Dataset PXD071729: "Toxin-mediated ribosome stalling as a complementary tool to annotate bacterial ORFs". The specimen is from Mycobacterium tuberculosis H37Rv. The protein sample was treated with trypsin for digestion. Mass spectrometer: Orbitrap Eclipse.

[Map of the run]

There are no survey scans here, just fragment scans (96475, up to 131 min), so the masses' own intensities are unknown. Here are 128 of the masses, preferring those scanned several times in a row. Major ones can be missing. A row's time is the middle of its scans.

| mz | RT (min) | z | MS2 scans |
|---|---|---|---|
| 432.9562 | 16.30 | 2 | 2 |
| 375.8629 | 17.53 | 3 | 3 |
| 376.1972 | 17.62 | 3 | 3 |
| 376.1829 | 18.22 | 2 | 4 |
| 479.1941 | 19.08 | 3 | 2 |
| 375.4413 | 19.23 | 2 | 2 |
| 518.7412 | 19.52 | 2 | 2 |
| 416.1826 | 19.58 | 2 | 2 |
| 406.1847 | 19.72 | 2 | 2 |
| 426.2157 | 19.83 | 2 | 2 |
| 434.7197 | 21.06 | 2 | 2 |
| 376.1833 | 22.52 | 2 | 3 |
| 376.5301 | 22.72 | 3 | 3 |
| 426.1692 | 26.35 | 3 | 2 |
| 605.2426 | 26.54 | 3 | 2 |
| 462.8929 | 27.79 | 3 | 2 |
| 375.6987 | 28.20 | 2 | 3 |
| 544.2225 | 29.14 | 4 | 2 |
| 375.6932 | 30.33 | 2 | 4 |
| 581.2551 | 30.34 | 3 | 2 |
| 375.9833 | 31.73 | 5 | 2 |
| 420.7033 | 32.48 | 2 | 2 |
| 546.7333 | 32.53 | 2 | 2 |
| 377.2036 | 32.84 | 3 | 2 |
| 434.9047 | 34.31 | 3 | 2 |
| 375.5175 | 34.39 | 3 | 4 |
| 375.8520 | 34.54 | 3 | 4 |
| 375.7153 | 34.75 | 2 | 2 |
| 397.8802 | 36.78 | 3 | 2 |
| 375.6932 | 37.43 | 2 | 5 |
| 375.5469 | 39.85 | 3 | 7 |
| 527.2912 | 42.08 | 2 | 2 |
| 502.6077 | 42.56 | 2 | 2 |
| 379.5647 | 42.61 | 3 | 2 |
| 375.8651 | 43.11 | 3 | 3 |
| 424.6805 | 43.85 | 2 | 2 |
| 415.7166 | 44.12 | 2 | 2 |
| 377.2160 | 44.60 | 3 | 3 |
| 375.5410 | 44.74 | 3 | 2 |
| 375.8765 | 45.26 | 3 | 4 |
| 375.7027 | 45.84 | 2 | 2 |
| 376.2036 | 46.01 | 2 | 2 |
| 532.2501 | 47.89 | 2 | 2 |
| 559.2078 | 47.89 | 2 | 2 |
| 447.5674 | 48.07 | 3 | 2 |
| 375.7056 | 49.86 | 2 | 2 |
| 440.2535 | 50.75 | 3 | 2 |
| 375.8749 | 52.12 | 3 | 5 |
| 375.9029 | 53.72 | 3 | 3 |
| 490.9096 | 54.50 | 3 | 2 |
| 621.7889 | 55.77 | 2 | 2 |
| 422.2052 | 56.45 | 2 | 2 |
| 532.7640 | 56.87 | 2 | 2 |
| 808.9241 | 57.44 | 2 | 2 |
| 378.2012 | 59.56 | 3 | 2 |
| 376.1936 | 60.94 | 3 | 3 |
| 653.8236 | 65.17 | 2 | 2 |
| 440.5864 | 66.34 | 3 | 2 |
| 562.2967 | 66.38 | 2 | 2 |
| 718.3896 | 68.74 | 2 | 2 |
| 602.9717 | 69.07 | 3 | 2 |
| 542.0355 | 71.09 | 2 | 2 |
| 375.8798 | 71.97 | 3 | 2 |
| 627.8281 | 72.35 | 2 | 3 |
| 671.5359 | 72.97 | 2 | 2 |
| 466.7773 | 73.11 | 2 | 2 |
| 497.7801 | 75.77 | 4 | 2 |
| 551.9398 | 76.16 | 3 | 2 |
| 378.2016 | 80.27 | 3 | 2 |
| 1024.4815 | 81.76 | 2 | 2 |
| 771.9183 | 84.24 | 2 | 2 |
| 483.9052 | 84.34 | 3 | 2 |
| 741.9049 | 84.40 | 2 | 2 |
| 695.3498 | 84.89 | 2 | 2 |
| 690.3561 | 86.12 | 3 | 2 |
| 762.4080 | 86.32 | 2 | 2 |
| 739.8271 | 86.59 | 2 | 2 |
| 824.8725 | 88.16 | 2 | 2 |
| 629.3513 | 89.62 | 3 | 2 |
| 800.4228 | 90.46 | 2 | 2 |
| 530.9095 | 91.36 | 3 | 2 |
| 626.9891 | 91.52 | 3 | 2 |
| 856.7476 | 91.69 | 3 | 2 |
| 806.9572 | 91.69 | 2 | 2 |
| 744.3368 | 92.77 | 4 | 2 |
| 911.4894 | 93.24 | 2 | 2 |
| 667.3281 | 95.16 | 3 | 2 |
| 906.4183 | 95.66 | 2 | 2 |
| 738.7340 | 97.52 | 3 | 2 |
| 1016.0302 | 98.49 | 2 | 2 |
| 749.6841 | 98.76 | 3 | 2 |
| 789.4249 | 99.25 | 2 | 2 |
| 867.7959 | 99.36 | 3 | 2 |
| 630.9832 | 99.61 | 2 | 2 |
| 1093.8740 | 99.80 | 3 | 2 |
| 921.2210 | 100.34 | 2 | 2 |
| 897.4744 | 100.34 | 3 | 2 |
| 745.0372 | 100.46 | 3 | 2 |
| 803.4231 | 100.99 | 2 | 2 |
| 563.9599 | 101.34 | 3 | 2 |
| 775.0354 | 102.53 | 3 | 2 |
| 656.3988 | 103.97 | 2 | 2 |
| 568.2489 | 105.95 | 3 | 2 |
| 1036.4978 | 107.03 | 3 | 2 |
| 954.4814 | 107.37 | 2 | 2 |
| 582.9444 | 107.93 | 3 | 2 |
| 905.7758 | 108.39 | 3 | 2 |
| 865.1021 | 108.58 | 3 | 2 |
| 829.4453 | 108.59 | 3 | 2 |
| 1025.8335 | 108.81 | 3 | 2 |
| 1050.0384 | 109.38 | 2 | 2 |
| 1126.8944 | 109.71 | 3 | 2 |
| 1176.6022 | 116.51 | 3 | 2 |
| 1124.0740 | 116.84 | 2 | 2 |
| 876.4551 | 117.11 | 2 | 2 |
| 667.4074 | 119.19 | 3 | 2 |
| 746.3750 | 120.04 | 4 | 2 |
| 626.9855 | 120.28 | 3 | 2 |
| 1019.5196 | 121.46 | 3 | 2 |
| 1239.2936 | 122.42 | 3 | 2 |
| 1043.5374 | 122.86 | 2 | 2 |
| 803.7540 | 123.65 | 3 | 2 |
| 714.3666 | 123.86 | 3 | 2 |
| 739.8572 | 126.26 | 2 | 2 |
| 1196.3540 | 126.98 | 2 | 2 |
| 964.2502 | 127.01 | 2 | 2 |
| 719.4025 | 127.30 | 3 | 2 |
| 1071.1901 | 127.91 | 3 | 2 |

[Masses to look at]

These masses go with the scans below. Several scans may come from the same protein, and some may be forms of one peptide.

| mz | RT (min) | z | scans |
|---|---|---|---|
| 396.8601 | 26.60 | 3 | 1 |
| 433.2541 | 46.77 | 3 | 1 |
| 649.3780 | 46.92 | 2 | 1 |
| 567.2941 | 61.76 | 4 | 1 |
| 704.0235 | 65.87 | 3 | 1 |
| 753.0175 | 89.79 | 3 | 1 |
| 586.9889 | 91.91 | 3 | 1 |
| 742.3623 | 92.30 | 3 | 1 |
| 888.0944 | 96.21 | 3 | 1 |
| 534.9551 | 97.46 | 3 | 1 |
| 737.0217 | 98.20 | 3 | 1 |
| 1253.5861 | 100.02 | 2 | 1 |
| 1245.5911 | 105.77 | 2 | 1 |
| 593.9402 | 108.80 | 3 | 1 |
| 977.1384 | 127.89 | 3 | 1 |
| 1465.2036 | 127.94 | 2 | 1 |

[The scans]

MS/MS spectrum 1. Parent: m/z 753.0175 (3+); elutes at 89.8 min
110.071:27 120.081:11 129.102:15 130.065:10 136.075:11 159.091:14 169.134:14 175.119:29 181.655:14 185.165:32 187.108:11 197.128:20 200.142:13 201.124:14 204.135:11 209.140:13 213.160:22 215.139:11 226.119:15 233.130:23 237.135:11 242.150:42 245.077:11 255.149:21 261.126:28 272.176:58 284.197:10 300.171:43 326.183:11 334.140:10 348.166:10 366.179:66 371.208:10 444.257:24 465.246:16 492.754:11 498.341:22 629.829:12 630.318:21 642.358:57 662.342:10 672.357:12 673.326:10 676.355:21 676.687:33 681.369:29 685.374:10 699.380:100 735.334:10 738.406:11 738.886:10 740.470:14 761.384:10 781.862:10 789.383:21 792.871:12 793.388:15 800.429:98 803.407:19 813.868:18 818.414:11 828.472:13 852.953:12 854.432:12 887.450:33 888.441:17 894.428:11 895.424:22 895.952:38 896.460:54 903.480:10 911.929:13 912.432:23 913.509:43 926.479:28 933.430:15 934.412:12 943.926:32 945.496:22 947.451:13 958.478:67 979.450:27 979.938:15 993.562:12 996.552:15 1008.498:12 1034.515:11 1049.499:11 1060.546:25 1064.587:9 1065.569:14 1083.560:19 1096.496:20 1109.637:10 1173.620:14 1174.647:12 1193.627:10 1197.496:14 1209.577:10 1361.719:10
Matched peaks: -
Putative peptide: not identified

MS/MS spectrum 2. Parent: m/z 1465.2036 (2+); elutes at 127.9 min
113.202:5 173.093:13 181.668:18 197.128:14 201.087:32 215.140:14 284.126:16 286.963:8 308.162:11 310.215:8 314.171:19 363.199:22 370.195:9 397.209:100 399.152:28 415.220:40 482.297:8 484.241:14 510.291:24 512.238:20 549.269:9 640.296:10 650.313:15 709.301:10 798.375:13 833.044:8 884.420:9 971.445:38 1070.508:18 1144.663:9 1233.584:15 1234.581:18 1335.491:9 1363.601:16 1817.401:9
Matched peaks: 363.199 (y3) | 549.269 (y5) | 650.313 (y6) | 884.420 (y8) | 971.445 (y9) | 1070.508 (y10) | 1233.584 (y11) | 201.087 (b2) | 314.171 (b3) | 415.220 (b4) | 397.209 (b4-H2O) | 510.291 (b5-H2O) | 173.093 (a2) | 197.128 (int LT-H2O) | 215.140 (int LT) | 284.126 (int PAD) | 399.152 (int PADD) | 512.238 (int PADDI) | 640.296 (int PADDIQ) | 1234.581 (y11 iso1)
Putative peptide: AELTIPADDIQSAIEEYVSSFTADTSR
Confidence: 0.90
Competing matches: n/a
From: ATP synthase subunit alpha (atpA, P9WPU7)

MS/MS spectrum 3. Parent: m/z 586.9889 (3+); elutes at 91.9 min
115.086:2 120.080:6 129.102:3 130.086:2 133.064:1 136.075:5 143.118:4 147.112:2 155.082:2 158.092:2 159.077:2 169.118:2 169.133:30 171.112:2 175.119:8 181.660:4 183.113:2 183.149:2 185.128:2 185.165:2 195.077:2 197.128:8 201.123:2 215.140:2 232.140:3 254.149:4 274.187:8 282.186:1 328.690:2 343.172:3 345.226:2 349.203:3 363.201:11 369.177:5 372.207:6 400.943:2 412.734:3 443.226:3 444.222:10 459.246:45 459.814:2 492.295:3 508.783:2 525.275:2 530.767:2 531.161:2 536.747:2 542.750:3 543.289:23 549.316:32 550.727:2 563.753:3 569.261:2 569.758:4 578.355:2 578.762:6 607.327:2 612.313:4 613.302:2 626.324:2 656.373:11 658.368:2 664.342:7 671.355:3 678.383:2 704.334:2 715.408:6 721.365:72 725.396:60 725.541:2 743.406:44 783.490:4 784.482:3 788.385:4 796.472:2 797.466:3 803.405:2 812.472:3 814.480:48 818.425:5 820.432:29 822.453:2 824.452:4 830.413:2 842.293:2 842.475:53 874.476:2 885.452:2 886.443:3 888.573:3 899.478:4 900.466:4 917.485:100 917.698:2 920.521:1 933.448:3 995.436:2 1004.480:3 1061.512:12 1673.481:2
Matched peaks: 175.119 (y1) | 232.140 (y2) | 345.226 (y3) | 492.295 (y4) | 549.316 (y5) | 664.342 (y6) | 721.365 (y7) | 820.432 (y8) | 917.485 (y9) | 459.246 (y9(2+)) | 508.783 (y10(2+)) | 658.368 (y13(2+)) | 158.092 (b3(2+)) | 444.222 (b4) | 543.289 (b5) | 656.373 (b6) | 328.690 (b6(2+)) | 743.406 (b7) | 372.207 (b7(2+)) | 842.475 (b8) | 704.334 (y7-NH3) | 803.405 (y8-NH3) | 899.478 (y9-H2O) | 900.466 (y9-NH3) | 525.275 (b5-H2O) | 725.396 (b7-H2O) | 363.201 (b7-H2O(2+)) | 412.734 (b8-H2O(2+)) | 715.408 (a7) | 814.480 (a8) | 159.077 (int TG) | 169.133 (int VP-CO) | 183.113 (int LS-H2O) | 197.128 (int VP) | 201.123 (int LS) | 254.149 (int PVG) | 369.177 (int PVGD) | 120.080 (immonium F)
Putative peptide: RTGEVLSVPVGDGFLGR
Confidence: 0.99
Competing matches: n/a
From: ATP synthase subunit alpha (atpA, P9WPU7)
Probable co-eluting peptide: IGADFYFSVR (2+, m/z 587.80): 171.112 (b2) | 274.187 (y2) | 671.355 (y5) | 818.425 (y6) | 933.448 (y7) | 1004.480 (y8) | 1061.512 (y9)

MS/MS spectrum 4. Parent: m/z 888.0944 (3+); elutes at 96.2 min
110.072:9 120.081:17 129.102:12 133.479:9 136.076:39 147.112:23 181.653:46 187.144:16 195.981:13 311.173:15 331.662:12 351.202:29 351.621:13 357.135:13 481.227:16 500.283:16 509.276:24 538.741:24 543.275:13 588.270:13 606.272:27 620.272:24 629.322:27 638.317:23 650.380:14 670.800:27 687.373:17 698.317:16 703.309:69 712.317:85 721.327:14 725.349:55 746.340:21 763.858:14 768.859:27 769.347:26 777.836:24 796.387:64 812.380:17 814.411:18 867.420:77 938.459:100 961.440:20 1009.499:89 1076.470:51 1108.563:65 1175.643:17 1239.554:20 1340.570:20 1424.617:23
Matched peaks: 147.112 (y1) | 351.202 (y3) | 509.276 (y5) | 638.317 (y6) | 725.349 (y7) | 796.387 (y8) | 867.420 (y9) | 938.459 (y10) | 1009.499 (y11) | 1108.563 (y12) | 500.283 (b4) | 629.322 (b5) | 814.411 (b8) | 961.440 (b9) | 481.227 (b9(2+)) | 1076.470 (b10) | 538.741 (b10(2+)) | 1239.554 (b11) | 620.272 (b11(2+)) | 1340.570 (b12) | 670.800 (b12(2+)) | 721.327 (b13(2+)) | 129.102 (y1-H2O) | 1424.617 (b13-NH3) | 712.317 (b13-H2O(2+)) | 768.859 (b14-H2O(2+)) | 769.347 (b14-NH3(2+)) | 120.081 (immonium F) | 136.076 (immonium Y)
Putative peptide: RTLEEGGAM[Oxidation]DYTTIVAAAASESAGFK
Confidence: 0.99
Competing matches: n/a
From: ATP synthase subunit alpha (atpA, P9WPU7)

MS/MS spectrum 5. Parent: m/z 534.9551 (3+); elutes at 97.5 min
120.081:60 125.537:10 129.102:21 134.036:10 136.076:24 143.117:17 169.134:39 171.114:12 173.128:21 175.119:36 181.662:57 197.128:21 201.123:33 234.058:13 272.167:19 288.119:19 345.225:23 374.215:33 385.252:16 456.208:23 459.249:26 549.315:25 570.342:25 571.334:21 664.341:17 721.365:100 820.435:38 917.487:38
Relative to scan 3, the neutral mass is about 156.10 Da lighter. Shared peaks include scan 3's y1, y3, y5, y6, y7, y8, y9 and y9(2+). Moved by the same mass: that scan's b4 to 288.119 (b3 here).
Matched peaks: 175.119 (y1) | 345.225 (y3) | 549.315 (y5) | 664.341 (y6) | 721.365 (y7) | 820.435 (y8) | 917.487 (y9) | 459.249 (y9(2+)) | 288.119 (b3) | 143.117 (int LG-CO) | 169.134 (int VP-CO) | 171.114 (int LG) | 173.128 (int LS-CO) | 197.128 (int VP) | 201.123 (int LS) | 120.081 (immonium F)
Putative peptide: TGEVLSVPVGDGFLGR
Confidence: 0.99
Competing matches: n/a
From: ATP synthase subunit alpha (atpA, P9WPU7)

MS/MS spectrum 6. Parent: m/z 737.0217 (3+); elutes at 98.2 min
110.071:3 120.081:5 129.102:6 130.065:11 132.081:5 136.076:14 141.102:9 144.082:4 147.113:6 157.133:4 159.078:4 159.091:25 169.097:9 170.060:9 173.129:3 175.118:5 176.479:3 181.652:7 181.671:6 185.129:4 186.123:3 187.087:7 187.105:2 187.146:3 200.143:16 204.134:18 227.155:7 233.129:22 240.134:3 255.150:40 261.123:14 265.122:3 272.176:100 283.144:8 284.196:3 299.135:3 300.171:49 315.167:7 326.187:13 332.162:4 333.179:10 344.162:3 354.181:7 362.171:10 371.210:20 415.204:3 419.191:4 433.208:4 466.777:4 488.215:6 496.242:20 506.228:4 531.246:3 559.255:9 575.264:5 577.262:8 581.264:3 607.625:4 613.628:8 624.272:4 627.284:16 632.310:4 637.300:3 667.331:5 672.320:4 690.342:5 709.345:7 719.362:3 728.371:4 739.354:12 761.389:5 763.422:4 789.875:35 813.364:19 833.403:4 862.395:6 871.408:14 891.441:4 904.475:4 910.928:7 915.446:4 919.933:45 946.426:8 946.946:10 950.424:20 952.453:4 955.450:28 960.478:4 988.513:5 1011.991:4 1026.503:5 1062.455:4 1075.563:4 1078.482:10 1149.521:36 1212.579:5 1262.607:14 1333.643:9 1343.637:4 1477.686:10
Matched peaks: 147.113 (y1) | 204.134 (y2) | 333.179 (y3) | 496.242 (y4) | 627.284 (y5) | 813.364 (y6) | 950.424 (y7) | 1078.482 (y8) | 1149.521 (y9) | 575.264 (y9(2+)) | 1262.607 (y10) | 1333.643 (y11) | 667.331 (y11(2+)) | 1477.686 (y13) | 739.354 (y13(2+)) | 789.875 (y14(2+)) | 871.408 (y15(2+)) | 919.933 (y16(2+)) | 613.628 (y16(3+)) | 955.450 (y17(2+)) | 637.300 (y17(3+)) | 1011.991 (y18(2+)) | 300.171 (b2) | 371.210 (b3) | 129.102 (y1-H2O) | 186.123 (y2-H2O) | 315.167 (y3-H2O) | 862.395 (y15-H2O(2+)) | 910.928 (y16-H2O(2+)) | 946.946 (y17-NH3(2+)) | 690.342 (b13-NH3(2+)) | 272.176 (a2) | 141.102 (int AP-CO) | 157.133 (int LA-CO) | 159.078 (int TG) | 169.097 (int AP) | 185.129 (int LA) | 233.129 (int PY-CO) | 261.123 (int PY) | 265.122 (int YT) | 332.162 (int APY) | 344.162 (int PYT-H2O) | 362.171 (int PYT) | 433.208 (int APYT) | 506.228 (int PYTGS) | 577.262 (int PYTGSA) | 110.071 (immonium H) | 136.076 (immonium Y) | 159.091 (immonium W)
Putative peptide: WLAPYTGSAIAQHWMYEGK
Confidence: 0.99
Competing matches: n/a
From: ATP synthase subunit alpha (atpA, P9WPU7)

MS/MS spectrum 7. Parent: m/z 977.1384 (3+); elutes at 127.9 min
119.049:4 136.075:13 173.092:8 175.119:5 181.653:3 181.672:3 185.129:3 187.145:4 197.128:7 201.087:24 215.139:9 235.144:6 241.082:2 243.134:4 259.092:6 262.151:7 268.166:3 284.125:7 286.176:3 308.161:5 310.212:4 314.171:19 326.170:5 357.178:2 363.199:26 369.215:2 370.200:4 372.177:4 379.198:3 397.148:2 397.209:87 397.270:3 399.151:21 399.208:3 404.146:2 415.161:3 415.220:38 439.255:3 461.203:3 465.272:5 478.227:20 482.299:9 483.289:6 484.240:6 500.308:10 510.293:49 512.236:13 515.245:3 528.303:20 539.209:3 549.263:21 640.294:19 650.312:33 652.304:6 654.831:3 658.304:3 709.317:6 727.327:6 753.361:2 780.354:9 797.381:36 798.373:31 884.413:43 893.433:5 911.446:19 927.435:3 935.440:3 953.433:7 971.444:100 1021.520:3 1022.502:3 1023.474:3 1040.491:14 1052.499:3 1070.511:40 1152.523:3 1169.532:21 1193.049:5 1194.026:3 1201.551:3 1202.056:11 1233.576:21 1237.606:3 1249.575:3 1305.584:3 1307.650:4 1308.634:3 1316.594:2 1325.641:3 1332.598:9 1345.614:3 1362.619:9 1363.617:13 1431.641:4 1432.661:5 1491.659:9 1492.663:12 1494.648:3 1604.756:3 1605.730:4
The same neutral mass as scan 2, at another charge and at about the same time. The peaks in common include that scan's b4, y3, y5, y6, y8, y9, y10 and y11.
Matched peaks: 175.119 (y1) | 262.151 (y2) | 363.199 (y3) | 478.227 (y4) | 549.263 (y5) | 650.312 (y6) | 797.381 (y7) | 884.413 (y8) | 971.444 (y9) | 1070.511 (y10) | 1233.576 (y11) | 1362.619 (y12) | 1491.659 (y13) | 1604.756 (y14) | 1201.551 (y22(2+)) | 201.087 (b2) | 314.171 (b3) | 415.220 (b4) | 528.303 (b5) | 461.203 (y4-NH3) | 780.354 (y7-NH3) | 953.433 (y9-H2O) | 1052.499 (y10-H2O) | 1193.049 (y22-NH3(2+)) | 1249.575 (y23-NH3(2+)) | 397.209 (b4-H2O) | 510.293 (b5-H2O) | 1021.520 (b10-H2O) | 1237.606 (b12-NH3) | 1307.650 (b13-H2O) | 173.092 (a2) | 286.176 (a3) | 500.308 (a5) | 185.129 (int AI) | 187.145 (int LT-CO) | 197.128 (int LT-H2O) | 215.139 (int LT) | 241.082 (int EE-H2O) | 243.134 (int EL) | 259.092 (int EE) | 284.125 (int PAD) | 357.178 (int DIQ) | 372.177 (int IEE) | 399.151 (int PADD) | 512.236 (int PADDI) | 640.294 (int PADDIQ) | 136.075 (immonium Y) | 1363.617 (y12 iso1) | 1492.663 (y13 iso1)
Putative peptide: AELTIPADDIQSAIEEYVSSFTADTSR
Confidence: 0.99
Competing matches: n/a
From: ATP synthase subunit alpha (atpA, P9WPU7)

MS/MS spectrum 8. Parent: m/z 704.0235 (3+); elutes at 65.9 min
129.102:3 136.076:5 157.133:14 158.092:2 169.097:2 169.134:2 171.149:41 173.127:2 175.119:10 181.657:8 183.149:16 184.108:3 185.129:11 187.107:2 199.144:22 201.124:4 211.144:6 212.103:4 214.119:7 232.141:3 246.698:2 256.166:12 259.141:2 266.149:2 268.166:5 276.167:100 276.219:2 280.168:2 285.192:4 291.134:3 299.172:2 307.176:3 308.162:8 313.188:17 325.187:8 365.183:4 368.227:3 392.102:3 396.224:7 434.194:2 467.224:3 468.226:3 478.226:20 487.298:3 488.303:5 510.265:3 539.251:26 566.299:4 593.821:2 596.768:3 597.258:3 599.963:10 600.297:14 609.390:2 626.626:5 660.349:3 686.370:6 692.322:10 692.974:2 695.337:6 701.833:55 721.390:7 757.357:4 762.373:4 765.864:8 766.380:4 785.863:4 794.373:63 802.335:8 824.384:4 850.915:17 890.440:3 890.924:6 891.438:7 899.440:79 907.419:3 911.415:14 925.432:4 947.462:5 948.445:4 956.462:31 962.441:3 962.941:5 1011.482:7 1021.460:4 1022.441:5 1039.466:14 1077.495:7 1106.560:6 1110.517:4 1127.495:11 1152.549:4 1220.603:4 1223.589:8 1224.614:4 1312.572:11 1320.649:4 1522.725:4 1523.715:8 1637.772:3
Matched peaks: 175.119 (y1) | 276.167 (y2) | 478.226 (y4) | 692.322 (y6) | 1077.495 (y10) | 539.251 (y10(2+)) | 596.768 (y11(2+)) | 701.833 (y13(2+)) | 765.864 (y14(2+)) | 794.373 (y15(2+)) | 850.915 (y16(2+)) | 899.440 (y17(2+)) | 599.963 (y17(3+)) | 956.462 (y18(2+)) | 199.144 (b2) | 313.188 (b3) | 158.092 (y1-NH3) | 259.141 (y2-NH3) | 785.863 (y15-NH3(2+)) | 890.440 (y17-H2O(2+)) | 890.924 (y17-NH3(2+)) | 947.462 (y18-H2O(2+)) | 171.149 (a2) | 285.192 (a3) | 183.149 (int PL-CO) | 184.108 (int NP-CO) | 211.144 (int PL) | 212.103 (int NP) | 214.119 (int VN) | 268.166 (int PLG) | 299.172 (int LGQ) | 325.187 (int NPL) | 396.224 (int PLGQ) | 600.297 (y17(3+) iso1)
Putative peptide: VVNPLGQPIDGRGDVDSDTR
Confidence: 0.99
Competing matches: n/a
From: ATP synthase subunit alpha (atpA, P9WPU7)

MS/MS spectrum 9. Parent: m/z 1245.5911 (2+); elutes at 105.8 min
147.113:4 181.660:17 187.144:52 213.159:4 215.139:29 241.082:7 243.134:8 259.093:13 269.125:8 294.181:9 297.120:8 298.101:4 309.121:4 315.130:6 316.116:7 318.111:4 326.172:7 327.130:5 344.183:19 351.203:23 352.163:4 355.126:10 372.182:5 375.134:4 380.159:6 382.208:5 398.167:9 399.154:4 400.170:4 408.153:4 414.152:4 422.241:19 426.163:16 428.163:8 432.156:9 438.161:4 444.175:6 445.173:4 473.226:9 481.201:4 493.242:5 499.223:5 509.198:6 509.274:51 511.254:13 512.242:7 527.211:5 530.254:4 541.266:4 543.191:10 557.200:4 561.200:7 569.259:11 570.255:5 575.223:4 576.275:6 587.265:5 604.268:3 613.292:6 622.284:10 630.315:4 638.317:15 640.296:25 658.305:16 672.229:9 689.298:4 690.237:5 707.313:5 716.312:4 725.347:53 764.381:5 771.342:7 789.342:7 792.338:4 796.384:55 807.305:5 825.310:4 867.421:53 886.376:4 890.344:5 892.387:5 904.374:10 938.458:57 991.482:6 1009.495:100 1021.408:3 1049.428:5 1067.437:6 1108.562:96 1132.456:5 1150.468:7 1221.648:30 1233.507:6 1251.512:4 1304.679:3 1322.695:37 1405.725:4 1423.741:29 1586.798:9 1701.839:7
Compared with scan 4, this peptide measures about 172.09 Da lighter. Shared peaks include that scan's y5, y6, y7, y8, y9, y10, y11 and y12. Shifted by that mass: scan 4's b9 to 789.342 (b8 here), b10 to 904.374 (b9 here), b11 to 1067.437 (b10 here).
Matched peaks: 147.113 (y1) | 294.181 (y2) | 351.203 (y3) | 422.241 (y4) | 509.274 (y5) | 638.317 (y6) | 725.347 (y7) | 796.384 (y8) | 867.421 (y9) | 938.458 (y10) | 1009.495 (y11) | 1108.562 (y12) | 1221.648 (y13) | 1322.695 (y14) | 1423.741 (y15) | 1586.798 (y16) | 1701.839 (y17) | 215.139 (b2) | 344.183 (b3) | 473.226 (b4) | 587.265 (b6) | 658.305 (b7) | 789.342 (b8) | 904.374 (b9) | 1067.437 (b10) | 991.482 (y11-H2O) | 1304.679 (y14-H2O) | 1405.725 (y15-H2O) | 326.172 (b3-H2O) | 569.259 (b6-H2O) | 640.296 (b7-H2O) | 771.342 (b8-H2O) | 1049.428 (b10-H2O) | 1150.468 (b11-H2O) | 1251.512 (b12-H2O) | 187.144 (a2) | 213.159 (int IV) | 241.082 (int EE-H2O) | 243.134 (int LE) | 259.093 (int EE) | 298.101 (int EEG-H2O) | 315.130 (int EGGA) | 316.116 (int EEG) | 318.111 (int AMD) | 375.134 (int GAMD)
Putative peptide: TLEEGGAMDYTTIVAAAASESAGFK
Confidence: 0.99
Competing matches: n/a
From: ATP synthase subunit alpha (atpA, P9WPU7)

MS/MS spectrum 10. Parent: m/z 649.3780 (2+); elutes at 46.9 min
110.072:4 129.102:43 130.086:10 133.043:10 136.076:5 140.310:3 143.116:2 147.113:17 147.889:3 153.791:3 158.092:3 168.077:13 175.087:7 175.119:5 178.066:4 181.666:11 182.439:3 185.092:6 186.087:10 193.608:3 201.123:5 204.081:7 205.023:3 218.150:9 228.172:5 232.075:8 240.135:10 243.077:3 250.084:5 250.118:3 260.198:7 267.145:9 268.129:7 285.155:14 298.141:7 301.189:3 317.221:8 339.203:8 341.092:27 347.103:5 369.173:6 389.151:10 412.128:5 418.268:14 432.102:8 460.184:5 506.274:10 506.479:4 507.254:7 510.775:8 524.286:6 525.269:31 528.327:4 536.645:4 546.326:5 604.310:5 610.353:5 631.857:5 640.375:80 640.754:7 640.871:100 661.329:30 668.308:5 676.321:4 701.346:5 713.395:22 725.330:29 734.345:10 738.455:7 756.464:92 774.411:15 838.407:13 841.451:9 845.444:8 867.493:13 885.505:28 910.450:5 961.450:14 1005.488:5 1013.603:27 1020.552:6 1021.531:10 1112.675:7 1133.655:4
Matched peaks: 147.113 (y1) | 260.198 (y2) | 317.221 (y3) | 418.268 (y4) | 546.326 (y5) | 756.464 (y7) | 885.505 (y8) | 1013.603 (y9) | 1112.675 (y10) | 186.087 (b2) | 285.155 (b3) | 129.102 (y1-H2O) | 130.086 (y1-NH3) | 738.455 (y7-H2O) | 867.493 (y8-H2O) | 168.077 (b2-H2O) | 267.145 (b3-H2O) | 268.129 (b3-NH3) | 524.286 (b5-H2O) | 525.269 (b5-NH3) | 1020.552 (b10-H2O) | 1021.531 (b10-NH3) | 510.775 (b10-H2O(2+)) | 158.092 (a2) | 640.375 (precursor-H2O(2+)) | 640.871 (precursor-NH3(2+)) | 228.172 (int VK) | 339.203 (int PLQ)
Putative peptide: QGVKEPLQTGIK
Confidence: 0.99
Competing matches: n/a
From: ATP synthase subunit alpha (atpA, P9WPU7)
Probable co-eluting peptide: LDC[Carbamidomethyl]ALGSATSM[Oxidation]R (2+, m/z 649.30): 175.119 (y1) | 389.151 (b3) | 668.308 (y6) | 725.330 (y7) | 838.407 (y8)

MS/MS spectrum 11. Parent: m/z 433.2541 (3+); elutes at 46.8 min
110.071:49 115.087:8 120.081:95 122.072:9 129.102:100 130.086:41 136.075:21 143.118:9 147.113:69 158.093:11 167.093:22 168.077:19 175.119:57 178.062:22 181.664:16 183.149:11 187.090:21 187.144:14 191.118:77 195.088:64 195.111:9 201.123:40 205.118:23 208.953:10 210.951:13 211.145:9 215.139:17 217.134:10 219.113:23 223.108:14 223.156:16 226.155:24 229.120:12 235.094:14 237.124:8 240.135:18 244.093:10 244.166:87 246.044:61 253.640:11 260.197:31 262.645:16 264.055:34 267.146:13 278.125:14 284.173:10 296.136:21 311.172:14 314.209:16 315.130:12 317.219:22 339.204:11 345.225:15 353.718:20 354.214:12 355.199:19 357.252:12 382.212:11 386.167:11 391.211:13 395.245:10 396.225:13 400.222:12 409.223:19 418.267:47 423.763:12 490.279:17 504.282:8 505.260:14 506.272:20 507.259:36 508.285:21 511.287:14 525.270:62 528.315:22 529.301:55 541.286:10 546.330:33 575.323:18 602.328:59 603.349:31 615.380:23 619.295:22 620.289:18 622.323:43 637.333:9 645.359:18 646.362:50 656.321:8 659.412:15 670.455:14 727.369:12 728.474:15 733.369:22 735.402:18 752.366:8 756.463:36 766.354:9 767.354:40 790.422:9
Same neutral mass as scan 10, at another charge and at about the same time. Shared peaks include that scan's y1, y2, y3, y4, y5 and y7.
Matched peaks: 147.113 (y1) | 260.197 (y2) | 317.219 (y3) | 418.267 (y4) | 546.330 (y5) | 659.412 (y6) | 756.463 (y7) | 129.102 (y1-H2O) | 130.086 (y1-NH3) | 201.123 (y4-NH3(2+)) | 528.315 (y5-H2O) | 529.301 (y5-NH3) | 168.077 (b2-H2O) | 267.146 (b3-H2O) | 395.245 (b4-H2O) | 396.225 (b4-NH3) | 525.270 (b5-NH3) | 262.645 (b5-H2O(2+)) | 622.323 (b6-NH3) | 311.172 (b6-H2O(2+)) | 735.402 (b7-NH3) | 158.093 (a2) | 339.204 (int PLQ) | 355.199 (int KEP) | 400.222 (int LQTG)
Putative peptide: QGVKEPLQTGIK
Confidence: 0.99
Competing matches: n/a
From: ATP synthase subunit alpha (atpA, P9WPU7)

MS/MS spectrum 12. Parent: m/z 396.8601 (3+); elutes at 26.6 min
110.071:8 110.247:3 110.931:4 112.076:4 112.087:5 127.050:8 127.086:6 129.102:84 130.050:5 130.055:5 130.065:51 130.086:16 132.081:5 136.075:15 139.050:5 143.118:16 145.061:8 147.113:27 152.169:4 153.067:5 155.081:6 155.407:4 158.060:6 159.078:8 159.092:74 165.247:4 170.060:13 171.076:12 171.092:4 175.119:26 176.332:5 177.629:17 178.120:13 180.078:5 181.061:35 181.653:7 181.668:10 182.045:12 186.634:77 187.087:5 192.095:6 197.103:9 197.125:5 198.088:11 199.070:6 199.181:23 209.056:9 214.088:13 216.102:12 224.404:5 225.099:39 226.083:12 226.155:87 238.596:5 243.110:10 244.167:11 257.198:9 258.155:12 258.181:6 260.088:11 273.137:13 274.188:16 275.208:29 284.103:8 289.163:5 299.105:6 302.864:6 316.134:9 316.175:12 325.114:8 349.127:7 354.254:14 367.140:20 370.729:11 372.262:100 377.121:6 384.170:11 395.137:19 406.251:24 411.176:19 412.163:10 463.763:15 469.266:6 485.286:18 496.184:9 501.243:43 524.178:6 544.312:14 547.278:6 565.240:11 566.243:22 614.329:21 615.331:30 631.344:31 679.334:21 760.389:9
Matched peaks: 147.113 (y1) | 275.208 (y2) | 372.262 (y3) | 186.634 (y3(2+)) | 544.312 (y5) | 631.344 (y6) | 316.175 (y6(2+)) | 760.389 (y7) | 243.110 (b2) | 129.102 (y1-H2O) | 130.086 (y1-NH3) | 257.198 (y2-H2O) | 258.181 (y2-NH3) | 354.254 (y3-H2O) | 178.120 (y3-NH3(2+)) | 225.099 (b2-H2O) | 226.083 (b2-NH3) | 411.176 (b3-H2O) | 412.163 (b3-NH3) | 260.088 (int SGD) | 159.092 (immonium W)
Putative peptide: QNWESGDPKK
Confidence: 0.99
Competing matches: n/a
From: ATP synthase subunit alpha (atpA, P9WPU7)

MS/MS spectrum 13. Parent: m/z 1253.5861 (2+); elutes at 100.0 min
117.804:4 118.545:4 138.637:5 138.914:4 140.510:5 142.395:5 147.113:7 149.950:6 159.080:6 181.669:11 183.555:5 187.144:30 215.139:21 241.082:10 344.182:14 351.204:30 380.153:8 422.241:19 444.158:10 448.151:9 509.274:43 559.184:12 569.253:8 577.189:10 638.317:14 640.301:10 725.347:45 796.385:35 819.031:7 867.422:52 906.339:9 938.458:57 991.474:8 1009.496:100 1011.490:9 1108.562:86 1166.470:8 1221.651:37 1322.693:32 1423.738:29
Compared with scan 9, the neutral mass is about 15.99 Da heavier. Shared peaks include scan 9's y8, y9, y10, y11, y12, y13, y14 and y15.
Matched peaks: 147.113 (y1) | 351.204 (y3) | 422.241 (y4) | 509.274 (y5) | 638.317 (y6) | 725.347 (y7) | 796.385 (y8) | 867.422 (y9) | 938.458 (y10) | 1009.496 (y11) | 1108.562 (y12) | 1221.651 (y13) | 1322.693 (y14) | 1423.738 (y15) | 215.139 (b2) | 344.182 (b3) | 991.474 (y11-H2O) | 569.253 (b6-H2O) | 640.301 (b7-H2O) | 1166.470 (b11-H2O) | 187.144 (a2)
Putative peptide: TLEEGGAM[Oxidation]DYTTIVAAAASESAGFK
Confidence: 0.99
Competing matches: n/a
From: ATP synthase subunit alpha (atpA, P9WPU7)

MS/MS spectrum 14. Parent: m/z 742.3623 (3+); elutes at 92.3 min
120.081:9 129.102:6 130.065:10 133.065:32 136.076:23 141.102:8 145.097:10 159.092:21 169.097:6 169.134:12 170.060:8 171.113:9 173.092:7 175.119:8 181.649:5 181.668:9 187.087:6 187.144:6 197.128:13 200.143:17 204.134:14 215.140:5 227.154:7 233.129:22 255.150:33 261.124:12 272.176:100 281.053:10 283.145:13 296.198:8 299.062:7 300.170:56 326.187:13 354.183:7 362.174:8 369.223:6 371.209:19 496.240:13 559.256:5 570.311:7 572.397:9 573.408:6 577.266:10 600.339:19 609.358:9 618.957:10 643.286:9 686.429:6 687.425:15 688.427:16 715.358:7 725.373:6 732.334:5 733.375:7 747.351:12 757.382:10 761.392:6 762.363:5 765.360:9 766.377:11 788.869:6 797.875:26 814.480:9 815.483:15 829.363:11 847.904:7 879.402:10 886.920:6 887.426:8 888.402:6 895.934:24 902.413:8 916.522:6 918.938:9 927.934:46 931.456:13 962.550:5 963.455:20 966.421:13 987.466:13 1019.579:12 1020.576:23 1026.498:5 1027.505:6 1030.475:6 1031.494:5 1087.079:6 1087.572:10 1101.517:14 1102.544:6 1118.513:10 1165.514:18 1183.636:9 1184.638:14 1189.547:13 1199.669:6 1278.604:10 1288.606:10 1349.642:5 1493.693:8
Against scan 6, the neutral mass is about 16.02 Da heavier. Shared peaks include that scan's b2, b3, y2 and y4. Moved by the same mass, divided by the ion's charge: scan 6's y10 to 1278.604, y11 to 1349.642, y13 to 1493.693, y13(2+) to 747.351, y14(2+) to 797.875.
Matched peaks: 204.134 (y2) | 496.240 (y4) | 643.286 (y5) | 829.363 (y6) | 966.421 (y7) | 1165.514 (y9) | 1278.604 (y10) | 1349.642 (y11) | 1493.693 (y13) | 747.351 (y13(2+)) | 797.875 (y14(2+)) | 879.402 (y15(2+)) | 927.934 (y16(2+)) | 618.957 (y16(3+)) | 963.455 (y17(2+)) | 300.170 (b2) | 371.209 (b3) | 129.102 (y1-H2O) | 765.360 (y6-CH4SO) | 1030.475 (y8-CH4SO) | 1101.517 (y9-CH4SO) | 788.869 (y14-H2O(2+)) | 895.934 (y16-CH4SO(2+)) | 918.938 (y16-H2O(2+)) | 931.456 (y17-CH4SO(2+)) | 272.176 (a2) | 362.174 (int PYT) | 577.266 (int PYTGSA) | 136.076 (immonium Y) | 159.092 (immonium W)
Putative peptide: WLAPYTGSAIAQHWM[Oxidation]YEGK
Confidence: 0.90
Competing matches: n/a
From: ATP synthase subunit alpha (atpA, P9WPU7)

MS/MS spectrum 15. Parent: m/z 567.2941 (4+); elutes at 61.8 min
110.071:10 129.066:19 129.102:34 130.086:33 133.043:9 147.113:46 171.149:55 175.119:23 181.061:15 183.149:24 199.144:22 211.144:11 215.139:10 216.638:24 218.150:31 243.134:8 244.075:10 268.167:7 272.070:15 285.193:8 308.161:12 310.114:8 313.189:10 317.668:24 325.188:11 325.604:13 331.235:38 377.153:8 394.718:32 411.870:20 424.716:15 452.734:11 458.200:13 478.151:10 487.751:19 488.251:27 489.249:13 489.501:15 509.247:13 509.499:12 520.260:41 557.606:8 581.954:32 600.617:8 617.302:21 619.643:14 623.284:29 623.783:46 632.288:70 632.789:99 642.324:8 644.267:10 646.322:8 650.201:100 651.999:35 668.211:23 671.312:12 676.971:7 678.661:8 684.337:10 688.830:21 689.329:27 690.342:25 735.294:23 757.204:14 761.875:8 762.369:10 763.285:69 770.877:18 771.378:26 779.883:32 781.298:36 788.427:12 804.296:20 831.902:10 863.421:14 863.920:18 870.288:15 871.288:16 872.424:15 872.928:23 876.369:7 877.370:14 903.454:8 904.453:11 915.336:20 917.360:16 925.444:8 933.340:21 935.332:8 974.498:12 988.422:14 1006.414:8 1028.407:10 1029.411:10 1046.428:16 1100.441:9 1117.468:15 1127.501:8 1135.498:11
Relative to scan 8, this peptide measures about 156.10 Da heavier. Shared peaks include that scan's b2, b3 and y1. Moved by the same mass, divided by the ion's charge: scan 8's y10(2+) to 617.302 (y11(2+) here), y13(2+) to 779.883 (y14(2+) here), y15(2+) to 872.424 (y16(2+) here), y17(3+) to 651.999 (y18(3+) here).
Matched peaks: 175.119 (y1) | 216.638 (y3(2+)) | 317.668 (y5(2+)) | 424.716 (y7(2+)) | 617.302 (y11(2+)) | 411.870 (y11(3+)) | 779.883 (y14(2+)) | 520.260 (y14(3+)) | 872.424 (y16(2+)) | 581.954 (y16(3+)) | 619.643 (y17(3+)) | 651.999 (y18(3+)) | 489.249 (y18(4+)) | 199.144 (b2) | 313.189 (b3) | 770.877 (y14-H2O(2+)) | 771.378 (y14-NH3(2+)) | 863.421 (y16-H2O(2+)) | 863.920 (y16-NH3(2+)) | 788.427 (b8-NH3) | 171.149 (a2) | 285.193 (a3) | 268.167 (int PLG) | 325.188 (int NPL) | 489.501 (y18(4+) iso1) | 872.928 (y16(2+) iso1)
Putative peptide: VVNPLGQPIDGRGDVDSDTRR
Confidence: 0.99
Competing matches: n/a
From: ATP synthase subunit alpha (atpA, P9WPU7)

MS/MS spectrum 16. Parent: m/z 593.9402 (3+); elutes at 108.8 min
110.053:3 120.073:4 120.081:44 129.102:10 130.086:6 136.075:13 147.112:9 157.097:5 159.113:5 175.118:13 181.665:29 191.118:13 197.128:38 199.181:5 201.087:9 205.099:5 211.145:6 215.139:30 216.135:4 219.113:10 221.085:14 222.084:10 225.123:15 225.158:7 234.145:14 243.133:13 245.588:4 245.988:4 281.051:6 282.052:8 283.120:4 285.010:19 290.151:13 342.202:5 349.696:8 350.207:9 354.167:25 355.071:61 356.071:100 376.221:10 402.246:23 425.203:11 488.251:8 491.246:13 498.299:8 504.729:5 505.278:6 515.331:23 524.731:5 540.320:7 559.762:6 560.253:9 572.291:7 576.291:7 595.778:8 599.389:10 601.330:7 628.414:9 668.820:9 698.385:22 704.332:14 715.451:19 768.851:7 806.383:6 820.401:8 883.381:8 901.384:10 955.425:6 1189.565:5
Matched peaks: 147.112 (y1) | 234.145 (y2) | 376.221 (y4) | 491.246 (y5) | 901.384 (y9) | 524.731 (y10(2+)) | 560.253 (y11(2+)) | 595.778 (y12(2+)) | 243.133 (b2) | 129.102 (y1-H2O) | 130.086 (y1-NH3) | 216.135 (y2-H2O) | 883.381 (y9-H2O) | 225.123 (b2-H2O) | 354.167 (b3-H2O) | 425.203 (b4-H2O) | 215.139 (a2) | 290.151 (int AFA) | 120.081 (immonium F)
Putative peptide: ELEAFAAFASDLDAASK + an aluminium ion in place of three protons (+23.958 Da) (site open)
Confidence: 0.90
Competing matches: n/a
From: ATP synthase subunit alpha (atpA, P9WPU7)

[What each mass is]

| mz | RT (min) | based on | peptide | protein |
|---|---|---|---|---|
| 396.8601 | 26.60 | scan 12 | QNWESGDPKK | atpA |
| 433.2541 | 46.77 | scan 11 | QGVKEPLQTGIK | atpA |
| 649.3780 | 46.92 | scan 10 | QGVKEPLQTGIK | atpA |
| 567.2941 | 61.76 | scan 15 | VVNPLGQPIDGRGDVDSDTRR | atpA |
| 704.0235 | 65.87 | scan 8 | VVNPLGQPIDGRGDVDSDTR | atpA |
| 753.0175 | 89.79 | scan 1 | unlabelled | - |
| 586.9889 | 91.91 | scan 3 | RTGEVLSVPVGDGFLGR | atpA |
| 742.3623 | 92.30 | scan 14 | WLAPYTGSAIAQHWM[Oxidation]YEGK | atpA |
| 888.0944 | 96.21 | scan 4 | RTLEEGGAM[Oxidation]DYTTIVAAAASESAGFK | atpA |
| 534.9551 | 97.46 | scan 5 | TGEVLSVPVGDGFLGR | atpA |
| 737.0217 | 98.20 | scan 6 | WLAPYTGSAIAQHWMYEGK | atpA |
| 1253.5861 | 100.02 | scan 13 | TLEEGGAM[Oxidation]DYTTIVAAAASESAGFK | atpA |
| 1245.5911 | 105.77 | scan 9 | TLEEGGAMDYTTIVAAAASESAGFK | atpA |
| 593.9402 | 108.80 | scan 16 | ELEAFAAFASDLDAASK and an aluminium ion in place of three protons (+23.958 Da), position not fixed by the fragments | atpA |
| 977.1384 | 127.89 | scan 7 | AELTIPADDIQSAIEEYVSSFTADTSR | atpA |
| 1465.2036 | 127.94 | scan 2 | AELTIPADDIQSAIEEYVSSFTADTSR | atpA |

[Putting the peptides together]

- Scans 2, 3, 4, 5, 6, 7, 8, 9, 10, 11, 12, 13, 14, 15 and 16: 11 peptides of ATP synthase subunit alpha (atpA, P9WPU7). These scans cover residues 2-28, 93-130, 143-154, 191-200, 221-265 and 402-418 of its 549 residues.